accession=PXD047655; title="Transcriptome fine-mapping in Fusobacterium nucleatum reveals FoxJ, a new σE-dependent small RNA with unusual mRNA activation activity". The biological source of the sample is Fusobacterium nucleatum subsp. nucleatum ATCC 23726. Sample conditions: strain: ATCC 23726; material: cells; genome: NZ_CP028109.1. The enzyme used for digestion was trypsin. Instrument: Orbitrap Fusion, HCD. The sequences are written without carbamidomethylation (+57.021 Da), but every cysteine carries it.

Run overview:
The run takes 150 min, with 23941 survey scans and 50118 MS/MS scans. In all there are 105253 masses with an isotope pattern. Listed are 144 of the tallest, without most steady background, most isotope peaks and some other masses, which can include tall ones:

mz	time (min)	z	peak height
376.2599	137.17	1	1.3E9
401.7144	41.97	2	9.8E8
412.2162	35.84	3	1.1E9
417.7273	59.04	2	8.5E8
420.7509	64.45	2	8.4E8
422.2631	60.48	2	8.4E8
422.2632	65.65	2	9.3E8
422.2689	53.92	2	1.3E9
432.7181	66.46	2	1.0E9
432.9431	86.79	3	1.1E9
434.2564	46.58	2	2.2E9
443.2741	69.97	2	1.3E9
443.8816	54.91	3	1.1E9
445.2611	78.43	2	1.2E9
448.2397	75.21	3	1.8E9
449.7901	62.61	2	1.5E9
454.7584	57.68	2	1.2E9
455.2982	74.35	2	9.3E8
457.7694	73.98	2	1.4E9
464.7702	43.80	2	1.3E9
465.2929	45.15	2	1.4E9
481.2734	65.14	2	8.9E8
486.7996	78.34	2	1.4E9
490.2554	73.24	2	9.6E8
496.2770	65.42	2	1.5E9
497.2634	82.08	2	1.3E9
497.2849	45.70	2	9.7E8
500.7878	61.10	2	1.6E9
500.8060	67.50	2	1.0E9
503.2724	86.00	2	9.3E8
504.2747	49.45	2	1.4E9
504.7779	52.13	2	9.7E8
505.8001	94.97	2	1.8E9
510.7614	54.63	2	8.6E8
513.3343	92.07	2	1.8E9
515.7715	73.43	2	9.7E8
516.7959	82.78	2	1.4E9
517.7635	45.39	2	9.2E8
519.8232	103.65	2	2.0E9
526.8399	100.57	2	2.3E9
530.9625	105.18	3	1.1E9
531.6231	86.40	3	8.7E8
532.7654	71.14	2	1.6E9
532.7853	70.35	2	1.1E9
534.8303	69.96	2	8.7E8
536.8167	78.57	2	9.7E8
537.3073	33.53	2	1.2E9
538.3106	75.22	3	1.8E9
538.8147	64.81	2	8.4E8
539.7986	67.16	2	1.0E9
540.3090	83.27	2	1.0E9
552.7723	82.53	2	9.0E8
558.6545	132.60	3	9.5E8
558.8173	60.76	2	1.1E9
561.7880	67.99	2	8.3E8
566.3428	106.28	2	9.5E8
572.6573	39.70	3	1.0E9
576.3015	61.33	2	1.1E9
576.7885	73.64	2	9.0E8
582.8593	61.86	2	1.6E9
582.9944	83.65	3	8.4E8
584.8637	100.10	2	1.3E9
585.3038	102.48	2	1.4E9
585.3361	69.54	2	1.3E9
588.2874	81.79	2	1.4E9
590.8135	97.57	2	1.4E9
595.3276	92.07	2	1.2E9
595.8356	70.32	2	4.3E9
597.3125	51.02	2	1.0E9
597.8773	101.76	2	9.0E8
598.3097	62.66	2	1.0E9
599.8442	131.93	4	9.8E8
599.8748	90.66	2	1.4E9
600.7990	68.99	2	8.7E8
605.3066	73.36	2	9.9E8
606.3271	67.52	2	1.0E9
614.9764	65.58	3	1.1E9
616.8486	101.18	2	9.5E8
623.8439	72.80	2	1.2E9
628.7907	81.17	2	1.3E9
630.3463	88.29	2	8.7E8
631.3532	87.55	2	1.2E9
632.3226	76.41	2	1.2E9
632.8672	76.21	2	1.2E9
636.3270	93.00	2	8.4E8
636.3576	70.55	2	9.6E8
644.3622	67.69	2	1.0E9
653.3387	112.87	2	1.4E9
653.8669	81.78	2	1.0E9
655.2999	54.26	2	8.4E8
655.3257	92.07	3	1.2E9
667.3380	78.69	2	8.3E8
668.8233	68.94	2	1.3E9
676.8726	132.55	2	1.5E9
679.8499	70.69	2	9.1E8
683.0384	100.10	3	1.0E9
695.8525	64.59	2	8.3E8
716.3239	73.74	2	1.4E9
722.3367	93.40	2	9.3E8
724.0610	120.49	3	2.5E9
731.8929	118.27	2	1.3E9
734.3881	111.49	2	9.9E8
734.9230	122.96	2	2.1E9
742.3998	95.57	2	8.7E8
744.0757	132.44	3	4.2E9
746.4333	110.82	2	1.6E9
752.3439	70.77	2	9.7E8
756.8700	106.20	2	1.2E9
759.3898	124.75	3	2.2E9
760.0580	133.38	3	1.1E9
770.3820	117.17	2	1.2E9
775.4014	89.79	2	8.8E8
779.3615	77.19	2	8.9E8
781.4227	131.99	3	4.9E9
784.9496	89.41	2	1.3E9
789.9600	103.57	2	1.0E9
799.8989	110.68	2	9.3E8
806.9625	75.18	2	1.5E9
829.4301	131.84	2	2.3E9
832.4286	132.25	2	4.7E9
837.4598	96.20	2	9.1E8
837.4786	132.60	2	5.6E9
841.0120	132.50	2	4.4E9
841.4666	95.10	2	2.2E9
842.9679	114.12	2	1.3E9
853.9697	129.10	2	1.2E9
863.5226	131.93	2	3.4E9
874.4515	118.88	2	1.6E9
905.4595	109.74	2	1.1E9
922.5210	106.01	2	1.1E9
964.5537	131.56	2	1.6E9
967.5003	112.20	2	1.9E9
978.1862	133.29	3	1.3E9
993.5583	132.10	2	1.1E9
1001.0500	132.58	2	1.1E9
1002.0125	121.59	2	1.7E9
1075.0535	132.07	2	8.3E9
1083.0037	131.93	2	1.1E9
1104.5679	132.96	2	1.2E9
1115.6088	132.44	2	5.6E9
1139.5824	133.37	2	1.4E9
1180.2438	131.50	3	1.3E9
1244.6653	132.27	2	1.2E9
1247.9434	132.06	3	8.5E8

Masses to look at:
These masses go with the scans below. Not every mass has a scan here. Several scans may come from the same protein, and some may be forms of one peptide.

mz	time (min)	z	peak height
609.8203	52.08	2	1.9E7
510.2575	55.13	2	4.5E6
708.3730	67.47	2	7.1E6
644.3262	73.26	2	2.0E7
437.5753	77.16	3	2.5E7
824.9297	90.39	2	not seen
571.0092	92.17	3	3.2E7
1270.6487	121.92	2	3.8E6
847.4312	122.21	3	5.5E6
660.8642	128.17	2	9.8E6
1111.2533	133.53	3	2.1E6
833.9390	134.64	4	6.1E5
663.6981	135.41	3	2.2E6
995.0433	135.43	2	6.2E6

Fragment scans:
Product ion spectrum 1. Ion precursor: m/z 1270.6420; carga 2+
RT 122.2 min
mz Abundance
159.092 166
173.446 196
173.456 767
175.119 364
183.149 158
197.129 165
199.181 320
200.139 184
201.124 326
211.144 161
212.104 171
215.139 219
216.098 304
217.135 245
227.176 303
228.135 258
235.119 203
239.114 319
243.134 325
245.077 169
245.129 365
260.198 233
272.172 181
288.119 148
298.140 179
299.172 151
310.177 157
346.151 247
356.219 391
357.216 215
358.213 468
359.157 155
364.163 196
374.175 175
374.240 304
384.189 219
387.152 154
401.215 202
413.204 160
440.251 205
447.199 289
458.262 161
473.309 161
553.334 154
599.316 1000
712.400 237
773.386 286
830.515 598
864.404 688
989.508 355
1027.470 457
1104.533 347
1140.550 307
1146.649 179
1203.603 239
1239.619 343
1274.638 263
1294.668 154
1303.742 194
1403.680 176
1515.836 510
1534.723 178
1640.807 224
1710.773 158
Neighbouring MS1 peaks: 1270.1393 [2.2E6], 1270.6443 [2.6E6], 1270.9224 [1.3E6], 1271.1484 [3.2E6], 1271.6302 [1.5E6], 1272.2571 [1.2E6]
Peptide: VSEAAMAYDGPKDDFIPFLVNLK
Reliability: low, 60%
Not ruled out: none
From: DAK2 domain fusion protein YloV (degV, D5REZ9), if the peptide is right
Assigned peaks: y2 260.198, y3 374.240, y4 473.309, y7 830.515, b16 1710.773, y3-NH3 357.216, b3-H2O 298.140

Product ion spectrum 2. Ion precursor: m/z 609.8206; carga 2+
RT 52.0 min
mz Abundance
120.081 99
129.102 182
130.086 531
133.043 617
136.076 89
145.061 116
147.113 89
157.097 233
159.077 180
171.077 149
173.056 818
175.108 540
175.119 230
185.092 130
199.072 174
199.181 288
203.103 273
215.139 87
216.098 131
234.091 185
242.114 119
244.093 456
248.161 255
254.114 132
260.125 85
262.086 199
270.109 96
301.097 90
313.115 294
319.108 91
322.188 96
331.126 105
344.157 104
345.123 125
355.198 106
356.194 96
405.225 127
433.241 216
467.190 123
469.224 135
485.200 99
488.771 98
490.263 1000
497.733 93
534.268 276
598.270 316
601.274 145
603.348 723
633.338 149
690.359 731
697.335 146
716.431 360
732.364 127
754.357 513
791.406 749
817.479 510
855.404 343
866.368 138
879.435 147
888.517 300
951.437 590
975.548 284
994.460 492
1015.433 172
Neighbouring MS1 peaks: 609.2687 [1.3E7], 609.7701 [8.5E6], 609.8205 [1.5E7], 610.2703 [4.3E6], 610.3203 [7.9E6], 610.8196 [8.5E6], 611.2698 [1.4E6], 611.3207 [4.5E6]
Peptide: DGASATLIGGQTK
Reliability: very high, 99%
Not ruled out: none
From: DAK2 domain fusion protein YloV (degV, D5REZ9)
Assigned peaks: y1 147.113, y2 248.161, y4 433.241, y5 490.263, y6 603.348, y7 716.431, y8 817.479, y9 888.517, y10 975.548, b2 173.056, b3 244.093, b4 331.126, y1-H2O 129.102, y1-NH3 130.086, b4-H2O 313.115, b6-H2O 485.200, a2 145.061, a3 216.098, internal SAT-H2O 242.114, internal SAT 260.125, internal GGQT 344.157, internal IGGQ 356.194
Probable co-eluting peptide: TTCTGVEM[Oxidation]FR/2 at m/z 609.27, with y1 175.119, b2 203.103, y2 322.188, y3 469.224, y4 598.270, y5 697.335, y6 754.357, y7 855.404, y8 1015.433

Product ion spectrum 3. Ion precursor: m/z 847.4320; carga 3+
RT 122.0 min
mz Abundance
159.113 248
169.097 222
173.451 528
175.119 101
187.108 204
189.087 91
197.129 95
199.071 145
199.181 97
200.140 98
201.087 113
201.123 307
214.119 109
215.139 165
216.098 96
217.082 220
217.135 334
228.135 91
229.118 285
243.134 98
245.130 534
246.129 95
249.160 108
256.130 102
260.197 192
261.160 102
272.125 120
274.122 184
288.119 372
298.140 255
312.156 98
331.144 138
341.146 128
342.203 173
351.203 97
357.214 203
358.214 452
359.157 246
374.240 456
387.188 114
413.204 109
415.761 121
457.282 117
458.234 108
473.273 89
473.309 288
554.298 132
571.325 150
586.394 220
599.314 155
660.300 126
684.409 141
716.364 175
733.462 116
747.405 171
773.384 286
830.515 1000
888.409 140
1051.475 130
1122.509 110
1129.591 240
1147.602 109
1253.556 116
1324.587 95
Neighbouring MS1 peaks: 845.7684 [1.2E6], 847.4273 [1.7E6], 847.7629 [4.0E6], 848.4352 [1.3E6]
Peptide: VSEAAMAYDGPKDDFIPFLVNLK
Reliability: high, 90%
Not ruled out: none
From: DAK2 domain fusion protein YloV (degV, D5REZ9)
Assigned peaks: y2 260.197, y3 374.240, y4 473.309, y5 586.394, y6 733.462, y7 830.515, y7^2+ 415.761, b2 187.108, b4 387.188, b7 660.300, y3-NH3 357.214, b2-H2O 169.097, b3-H2O 298.140, a2 159.113, internal EAA 272.125, internal AAM 274.122, internal SEA 288.119, internal FIP 358.214, internal KDD 359.157, internal PFLV 457.282, internal PFLVN 571.325, internal PFLVNL 684.409, internal PKDDFI 716.364

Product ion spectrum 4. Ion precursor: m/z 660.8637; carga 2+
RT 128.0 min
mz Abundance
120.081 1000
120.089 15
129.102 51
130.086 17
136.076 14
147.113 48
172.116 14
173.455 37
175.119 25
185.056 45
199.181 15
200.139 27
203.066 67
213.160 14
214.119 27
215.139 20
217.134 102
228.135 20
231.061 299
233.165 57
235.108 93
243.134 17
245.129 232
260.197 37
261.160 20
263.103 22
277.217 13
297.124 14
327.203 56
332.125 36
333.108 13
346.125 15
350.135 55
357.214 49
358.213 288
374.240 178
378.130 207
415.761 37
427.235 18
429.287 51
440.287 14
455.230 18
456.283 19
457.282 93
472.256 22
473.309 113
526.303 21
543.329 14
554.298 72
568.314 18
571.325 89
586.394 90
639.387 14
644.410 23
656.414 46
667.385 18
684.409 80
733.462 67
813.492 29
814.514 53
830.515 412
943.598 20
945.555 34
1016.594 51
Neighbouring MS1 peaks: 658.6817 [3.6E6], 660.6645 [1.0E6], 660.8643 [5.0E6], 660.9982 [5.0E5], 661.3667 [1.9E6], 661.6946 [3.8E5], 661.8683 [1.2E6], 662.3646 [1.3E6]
Relative to scan 3, this peptide measures about 1219.56 Da lighter. The peaks in common include scan 3's y2, y3, y4, y5, y6, y7 and y7^2+.
Peptide: DDFIPFLVNLK
Reliability: very high, 99%
Not ruled out: none
From: DAK2 domain fusion protein YloV (degV, D5REZ9)
Assigned peaks: y1 147.113, y2 260.197, y3 374.240, y4 473.309, y5 586.394, y6 733.462, y7 830.515, y7^2+ 415.761, y8 943.598, b2 231.061, b3 378.130, y1-H2O 129.102, y1-NH3 130.086, y3-NH3 357.214, y4-NH3 456.283, y7-NH3 813.492, a2 203.066, a3 350.135, internal NL-CO 200.139, internal LV 213.160, internal VN 214.119, internal PF-CO 217.134, internal NL 228.135, internal FI-CO 233.165, internal DF-CO 235.108, internal PF 245.129, internal FI 261.160, internal DF 263.103, internal LVN 327.203, internal FIP 358.213, internal LVNL 440.287, internal PFLV 457.282, internal PFLVN 571.325, internal PFLVNL 684.409, Imm-F 120.081

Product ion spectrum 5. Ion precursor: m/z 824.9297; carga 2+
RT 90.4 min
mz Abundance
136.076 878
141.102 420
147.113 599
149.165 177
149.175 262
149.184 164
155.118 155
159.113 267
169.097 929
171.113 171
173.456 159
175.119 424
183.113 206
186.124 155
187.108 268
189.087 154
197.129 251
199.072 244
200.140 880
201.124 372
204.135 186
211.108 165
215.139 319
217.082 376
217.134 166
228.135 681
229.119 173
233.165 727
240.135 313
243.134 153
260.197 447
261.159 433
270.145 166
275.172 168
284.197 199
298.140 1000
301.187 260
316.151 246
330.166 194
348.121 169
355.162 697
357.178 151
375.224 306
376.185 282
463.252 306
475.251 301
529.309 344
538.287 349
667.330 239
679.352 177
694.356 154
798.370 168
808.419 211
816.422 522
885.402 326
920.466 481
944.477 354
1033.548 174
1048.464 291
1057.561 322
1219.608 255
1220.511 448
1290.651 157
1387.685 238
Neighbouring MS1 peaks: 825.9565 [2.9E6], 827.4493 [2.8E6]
Peptide: IFPAADISEQISTAGK as its M+1 isotope
Reliability: high, 85%
Not ruled out: none
From: Alpha-1,4 glucan phosphorylase (glgP, D5RDL7)
Assigned peaks: y1 147.113, y2 204.135, y3 275.172, y5 463.252, y9 920.466, y10 1033.548, y12 1219.608, y13 1290.651, y14 1387.685, y14^2+ 694.356, b2 261.159, b9 944.477, y2-H2O 186.124, y2-NH3 187.108, y8-NH3 816.422, a2 233.165, internal PAA 240.135, internal DIS-H2O 298.140, internal DIS 316.151, internal ISE 330.166, internal PAAD 355.162
Probable co-eluting peptide: NIENSVAIYAVVDNK/2 at m/z 824.93, with b2 228.135, b3 357.178, y3 376.185, y4 475.251, y7 808.419

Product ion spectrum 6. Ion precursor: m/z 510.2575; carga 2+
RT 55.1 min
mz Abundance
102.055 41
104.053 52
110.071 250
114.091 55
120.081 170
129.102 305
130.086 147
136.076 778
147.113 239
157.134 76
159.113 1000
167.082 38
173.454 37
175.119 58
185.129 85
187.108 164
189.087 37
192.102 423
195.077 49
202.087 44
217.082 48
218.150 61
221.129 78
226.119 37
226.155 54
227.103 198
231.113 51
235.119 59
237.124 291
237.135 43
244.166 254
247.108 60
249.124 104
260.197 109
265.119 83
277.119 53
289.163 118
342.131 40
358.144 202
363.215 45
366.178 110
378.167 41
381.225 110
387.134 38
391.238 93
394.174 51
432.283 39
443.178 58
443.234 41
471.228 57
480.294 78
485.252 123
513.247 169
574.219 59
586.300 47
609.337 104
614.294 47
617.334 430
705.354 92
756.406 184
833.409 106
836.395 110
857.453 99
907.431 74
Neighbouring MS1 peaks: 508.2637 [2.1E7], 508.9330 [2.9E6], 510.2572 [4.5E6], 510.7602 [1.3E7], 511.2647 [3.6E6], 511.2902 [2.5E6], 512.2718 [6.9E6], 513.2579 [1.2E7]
Peptide: SVTDPEMLK
Reliability: very high, 99%
Not ruled out: none
From: DAK2 domain fusion protein YloV (degV, D5REZ9)
Assigned peaks: y1 147.113, y2 260.197, y3 391.238, y5 617.334, y7 833.409, b2 187.108, y1-H2O 129.102, y1-NH3 130.086, a2 159.113, internal DPE 342.131, internal PEM 358.144, internal TDPE 443.178, internal PEML 471.228, Imm-E 102.055, Imm-M 104.053

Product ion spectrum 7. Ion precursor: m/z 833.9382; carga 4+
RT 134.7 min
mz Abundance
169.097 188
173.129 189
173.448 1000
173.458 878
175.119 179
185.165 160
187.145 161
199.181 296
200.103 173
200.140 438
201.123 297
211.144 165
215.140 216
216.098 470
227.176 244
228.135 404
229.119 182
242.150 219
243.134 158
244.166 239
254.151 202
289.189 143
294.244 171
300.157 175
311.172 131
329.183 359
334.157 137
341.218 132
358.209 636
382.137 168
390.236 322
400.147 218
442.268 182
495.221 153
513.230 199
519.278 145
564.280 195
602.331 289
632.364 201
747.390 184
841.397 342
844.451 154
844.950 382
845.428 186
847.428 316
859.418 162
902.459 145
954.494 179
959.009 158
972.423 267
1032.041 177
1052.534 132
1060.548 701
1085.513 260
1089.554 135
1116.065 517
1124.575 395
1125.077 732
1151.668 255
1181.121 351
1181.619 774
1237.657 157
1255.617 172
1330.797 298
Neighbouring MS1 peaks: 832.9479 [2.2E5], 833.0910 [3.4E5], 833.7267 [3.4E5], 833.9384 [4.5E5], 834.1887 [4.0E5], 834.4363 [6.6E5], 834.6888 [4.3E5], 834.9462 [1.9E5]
Peptide: GN[Deamidated]SGTILSQIIQGFLDAVRDKEEIDIETAAK
Reliability: high, 85%
Not ruled out: none
From: DAK2 domain fusion protein YloV (degV, D5REZ9)
Assigned peaks: y3 289.189, y4 390.236, y5 519.278, y6 632.364, y7 747.390, y15^2+ 844.451, y18^2+ 1032.041, y19^2+ 1060.548, y20^2+ 1124.575, y21^2+ 1181.121, y22^2+ 1237.657, b9 859.418, y2-H2O 200.140, y2-NH3 201.123, y20-NH3^2+ 1116.065, b5-H2O 400.147, b6-H2O 513.230, b10-H2O 954.494, internal LDA 300.157, internal LSQ-H2O 311.172, internal LSQ 329.183, internal ILSQ 442.268, y20^2+ iso1 1125.077, y21^2+ iso1 1181.619

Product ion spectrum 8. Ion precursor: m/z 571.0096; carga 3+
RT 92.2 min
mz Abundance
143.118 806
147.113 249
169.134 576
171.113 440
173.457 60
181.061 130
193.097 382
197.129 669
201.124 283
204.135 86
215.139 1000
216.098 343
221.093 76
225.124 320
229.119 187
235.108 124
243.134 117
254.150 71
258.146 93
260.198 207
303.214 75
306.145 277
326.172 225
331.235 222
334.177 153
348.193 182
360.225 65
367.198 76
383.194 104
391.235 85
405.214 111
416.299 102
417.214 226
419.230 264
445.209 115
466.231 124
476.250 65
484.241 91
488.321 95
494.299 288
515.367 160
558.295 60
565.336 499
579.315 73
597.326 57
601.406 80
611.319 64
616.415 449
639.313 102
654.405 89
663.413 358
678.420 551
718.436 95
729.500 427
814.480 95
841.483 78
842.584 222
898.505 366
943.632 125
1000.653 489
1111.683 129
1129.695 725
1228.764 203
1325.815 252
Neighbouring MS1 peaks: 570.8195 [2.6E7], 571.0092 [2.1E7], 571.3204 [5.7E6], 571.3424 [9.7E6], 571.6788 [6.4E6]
Peptide: AVSQPVEGTILTVIRK
Reliability: very high, 99%
Not ruled out: none
From: DAK2 domain fusion protein YloV (degV, D5REZ9)
Assigned peaks: y1 147.113, y2 303.214, y3 416.299, y4 515.367, y5 616.415, y6 729.500, y7 842.584, y8 943.632, y9 1000.653, y10 1129.695, y11 1228.764, y12 1325.815, y12^2+ 663.413, b2 171.113, b3 258.146, y10-H2O 1111.683, y12-H2O^2+ 654.405, y13-H2O^2+ 718.436, b5-NH3 466.231, a2 143.118, precursor-NH3^3+ 565.336, internal PV-CO 169.134, internal PV 197.129, internal TV 201.124, internal TI 215.139, internal SQ 216.098, internal VE 229.119, internal PVE 326.172, internal PVEG 383.194, internal PVEGT 484.241, internal PVEGTI 597.326

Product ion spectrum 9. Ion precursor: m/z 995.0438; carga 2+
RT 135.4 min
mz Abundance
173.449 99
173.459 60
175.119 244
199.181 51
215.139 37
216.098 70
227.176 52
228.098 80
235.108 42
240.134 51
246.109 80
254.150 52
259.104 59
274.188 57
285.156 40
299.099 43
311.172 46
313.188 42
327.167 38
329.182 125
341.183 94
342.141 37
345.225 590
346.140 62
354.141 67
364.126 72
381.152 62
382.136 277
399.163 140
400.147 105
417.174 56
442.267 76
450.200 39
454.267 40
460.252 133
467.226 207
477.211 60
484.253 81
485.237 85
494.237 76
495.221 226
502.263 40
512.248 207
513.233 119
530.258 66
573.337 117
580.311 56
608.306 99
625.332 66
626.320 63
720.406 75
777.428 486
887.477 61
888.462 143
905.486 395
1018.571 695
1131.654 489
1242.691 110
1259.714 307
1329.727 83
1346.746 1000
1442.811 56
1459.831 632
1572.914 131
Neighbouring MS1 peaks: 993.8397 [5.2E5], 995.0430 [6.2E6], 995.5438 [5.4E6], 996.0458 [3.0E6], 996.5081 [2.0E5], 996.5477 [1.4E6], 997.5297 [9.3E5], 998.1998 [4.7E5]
Peptide: GNSGTILSQIIQGFLDAVR
Reliability: very high, 98%
Not ruled out: none
From: DAK2 domain fusion protein YloV (degV, D5REZ9)
Assigned peaks: y1 175.119, y2 274.188, y3 345.225, y4 460.252, y5 573.337, y6 720.406, y7 777.428, y8 905.486, y9 1018.571, y10 1131.654, y11 1259.714, y12 1346.746, y13 1459.831, y14 1572.914, b3 259.104, b5 417.174, b6 530.258, y8-H2O 887.477, y8-NH3 888.462, y11-NH3 1242.691, y12-NH3 1329.727, y13-NH3 1442.811, b4-NH3 299.099, b5-H2O 399.163, b5-NH3 400.147, b6-H2O 512.248, b6-NH3 513.233, b7-H2O 625.332, b7-NH3 626.320, a6 502.263, internal IL-CO 199.181, internal TI 215.139, internal SQ 216.098, internal IL 227.176, internal SGT-H2O 228.098, internal SGT 246.109, internal LSQ-H2O 311.172, internal LSQ 329.182, internal ILSQ 442.267

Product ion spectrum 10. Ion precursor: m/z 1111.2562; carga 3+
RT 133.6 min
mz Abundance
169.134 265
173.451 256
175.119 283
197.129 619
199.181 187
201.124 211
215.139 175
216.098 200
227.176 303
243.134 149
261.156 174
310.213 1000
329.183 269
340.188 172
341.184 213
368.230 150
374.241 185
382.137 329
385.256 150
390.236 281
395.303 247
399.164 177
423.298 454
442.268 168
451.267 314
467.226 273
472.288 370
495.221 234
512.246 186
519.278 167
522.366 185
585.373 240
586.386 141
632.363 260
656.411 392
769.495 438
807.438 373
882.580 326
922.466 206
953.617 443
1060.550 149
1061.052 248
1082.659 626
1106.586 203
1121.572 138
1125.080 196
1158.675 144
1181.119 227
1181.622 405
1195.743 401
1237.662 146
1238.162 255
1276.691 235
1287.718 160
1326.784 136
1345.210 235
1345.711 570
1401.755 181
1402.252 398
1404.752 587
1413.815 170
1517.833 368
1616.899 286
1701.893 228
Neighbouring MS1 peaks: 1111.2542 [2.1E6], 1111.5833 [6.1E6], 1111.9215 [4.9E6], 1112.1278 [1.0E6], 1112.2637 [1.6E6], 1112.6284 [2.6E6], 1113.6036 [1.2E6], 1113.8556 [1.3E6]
Against scan 7, this peptide measures about 0.98 Da lighter. The peaks in common include that scan's y4, y5, y6, y19^2+, y21^2+ and y22^2+.
Peptide: GNSGTILSQIIQGFLDAVRDKEEIDIETAAK
Reliability: high, 90%
Not ruled out: none
From: DAK2 domain fusion protein YloV (degV, D5REZ9)
Assigned peaks: y4 390.236, y5 519.278, y6 632.363, y19^2+ 1060.550, y21^2+ 1181.119, y22^2+ 1237.662, y24^2+ 1345.210, y25^2+ 1401.755, y2-NH3 201.124, b5-H2O 399.164, b6-H2O 512.246, y19^2+ iso1 1061.052, y21^2+ iso1 1181.622, y22^2+ iso1 1238.162, y24^2+ iso1 1345.711, y25^2+ iso1 1402.252

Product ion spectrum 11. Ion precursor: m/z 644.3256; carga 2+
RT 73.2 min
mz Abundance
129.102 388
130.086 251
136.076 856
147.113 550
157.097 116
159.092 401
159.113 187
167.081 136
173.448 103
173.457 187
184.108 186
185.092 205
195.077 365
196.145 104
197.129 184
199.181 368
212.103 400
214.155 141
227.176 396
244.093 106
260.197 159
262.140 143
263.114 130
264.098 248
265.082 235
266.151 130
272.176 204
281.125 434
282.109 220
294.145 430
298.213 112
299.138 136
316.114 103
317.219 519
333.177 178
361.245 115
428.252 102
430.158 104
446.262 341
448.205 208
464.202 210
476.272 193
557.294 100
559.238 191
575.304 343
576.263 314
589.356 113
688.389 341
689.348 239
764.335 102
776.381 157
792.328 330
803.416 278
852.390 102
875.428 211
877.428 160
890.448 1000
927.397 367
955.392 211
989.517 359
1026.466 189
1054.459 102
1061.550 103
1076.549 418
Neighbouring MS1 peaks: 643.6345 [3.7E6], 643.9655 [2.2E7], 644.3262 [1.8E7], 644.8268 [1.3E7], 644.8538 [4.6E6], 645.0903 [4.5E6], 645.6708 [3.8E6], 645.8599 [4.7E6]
Peptide: NPSVSDIEEGLK
Reliability: very high, 99%
Not ruled out: none
From: DAK2 domain fusion protein YloV (degV, D5REZ9)
Assigned peaks: y1 147.113, y2 260.197, y3 317.219, y4 446.262, y5 575.304, y6 688.389, y7 803.416, y8 890.448, y9 989.517, y10 1076.549, b2 212.103, b3 299.138, y1-H2O 129.102, y1-NH3 130.086, y4-H2O 428.252, y5-H2O 557.294, b2-NH3 195.077, b3-H2O 281.125, b3-NH3 282.109, a2 184.108, internal PS-CO 157.097, internal PS-H2O 167.081, internal PS 185.092, internal EEG 316.114
Probable co-eluting peptide: YQDRDNYVWIQDADK/3 at m/z 643.63, with y2 262.140, y3 333.177, y4 448.205, y5 576.263, y6 689.348, b6 792.328, y7 875.428, b7 955.392, b8 1054.459

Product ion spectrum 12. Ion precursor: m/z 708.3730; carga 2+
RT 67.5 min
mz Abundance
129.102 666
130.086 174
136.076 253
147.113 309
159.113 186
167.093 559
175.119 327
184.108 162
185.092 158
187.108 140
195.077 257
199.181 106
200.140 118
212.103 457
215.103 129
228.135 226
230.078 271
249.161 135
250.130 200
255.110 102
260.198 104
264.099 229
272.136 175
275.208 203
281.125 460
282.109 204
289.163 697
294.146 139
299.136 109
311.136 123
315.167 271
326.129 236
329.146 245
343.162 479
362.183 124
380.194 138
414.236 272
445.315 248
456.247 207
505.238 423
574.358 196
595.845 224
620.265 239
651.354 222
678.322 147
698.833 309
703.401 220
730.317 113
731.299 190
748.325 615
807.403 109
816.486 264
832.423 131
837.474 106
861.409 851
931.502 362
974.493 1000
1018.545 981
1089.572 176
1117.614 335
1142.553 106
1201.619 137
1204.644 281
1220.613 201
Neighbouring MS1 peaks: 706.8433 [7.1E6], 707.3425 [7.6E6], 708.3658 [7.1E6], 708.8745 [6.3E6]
Relative to scan 11, the neutral mass is about 128.09 Da heavier. Recurring here: that scan's b2, b3 and y1. Moved by the same mass: that scan's y3 to 445.315 (y4 here), y4 to 574.358 (y5 here), y5 to 703.401 (y6 here), y6 to 816.486 (y7 here), y8 to 1018.545 (y9 here).
Peptide: NPSVSDIEEGLKK
Reliability: very high, 99%
Not ruled out: none
From: DAK2 domain fusion protein YloV (degV, D5REZ9)
Assigned peaks: y1 147.113, y2 275.208, y4 445.315, y5 574.358, y6 703.401, y7 816.486, y9 1018.545, y10 1117.614, y11 1204.644, y12^2+ 651.354, b2 212.103, b3 299.136, y1-H2O 129.102, y1-NH3 130.086, b2-NH3 195.077, b3-H2O 281.125, b3-NH3 282.109, b4-H2O 380.194, a2 184.108
Probable co-eluting peptide: VDGGILIQDTDNR/2 at m/z 708.37, with y1 175.119, b2 215.103, y2 289.163, b4 329.146, y4 505.238, y5 620.265, y6 748.325, y7 861.409, y8 974.493, y11 1201.619

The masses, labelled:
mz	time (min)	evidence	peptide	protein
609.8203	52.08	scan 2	DGASATLIGGQTK	degV
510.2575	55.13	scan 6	SVTDPEMLK	degV
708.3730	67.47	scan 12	NPSVSDIEEGLKK	degV
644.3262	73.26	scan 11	NPSVSDIEEGLK	degV
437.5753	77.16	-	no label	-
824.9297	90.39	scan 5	IFPAADISEQISTAGK as its M+1 isotope	glgP
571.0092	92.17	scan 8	AVSQPVEGTILTVIRK	degV
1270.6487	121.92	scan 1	VSEAAMAYDGPKDDFIPFLVNLK (uncertain)	degV, if the peptide is right
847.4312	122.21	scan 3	VSEAAMAYDGPKDDFIPFLVNLK	degV
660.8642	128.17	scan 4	DDFIPFLVNLK	degV
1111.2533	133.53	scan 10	GNSGTILSQIIQGFLDAVRDKEEIDIETAAK	degV
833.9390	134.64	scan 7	GN[Deamidated]SGTILSQIIQGFLDAVRDKEEIDIETAAK	degV
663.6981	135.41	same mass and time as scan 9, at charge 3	GNSGTILSQIIQGFLDAVR	degV
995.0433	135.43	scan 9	GNSGTILSQIIQGFLDAVR	degV

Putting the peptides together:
- Scans 2, 3, 4, 6, 7, 8, 9, 10, 11 and 12: 9 peptides of DAK2 domain fusion protein YloV (degV, D5REZ9). These scans cover residues 85-115, 127-165, 205-213 and 369-394 of its 845 residues. Scan 1 may belong here too.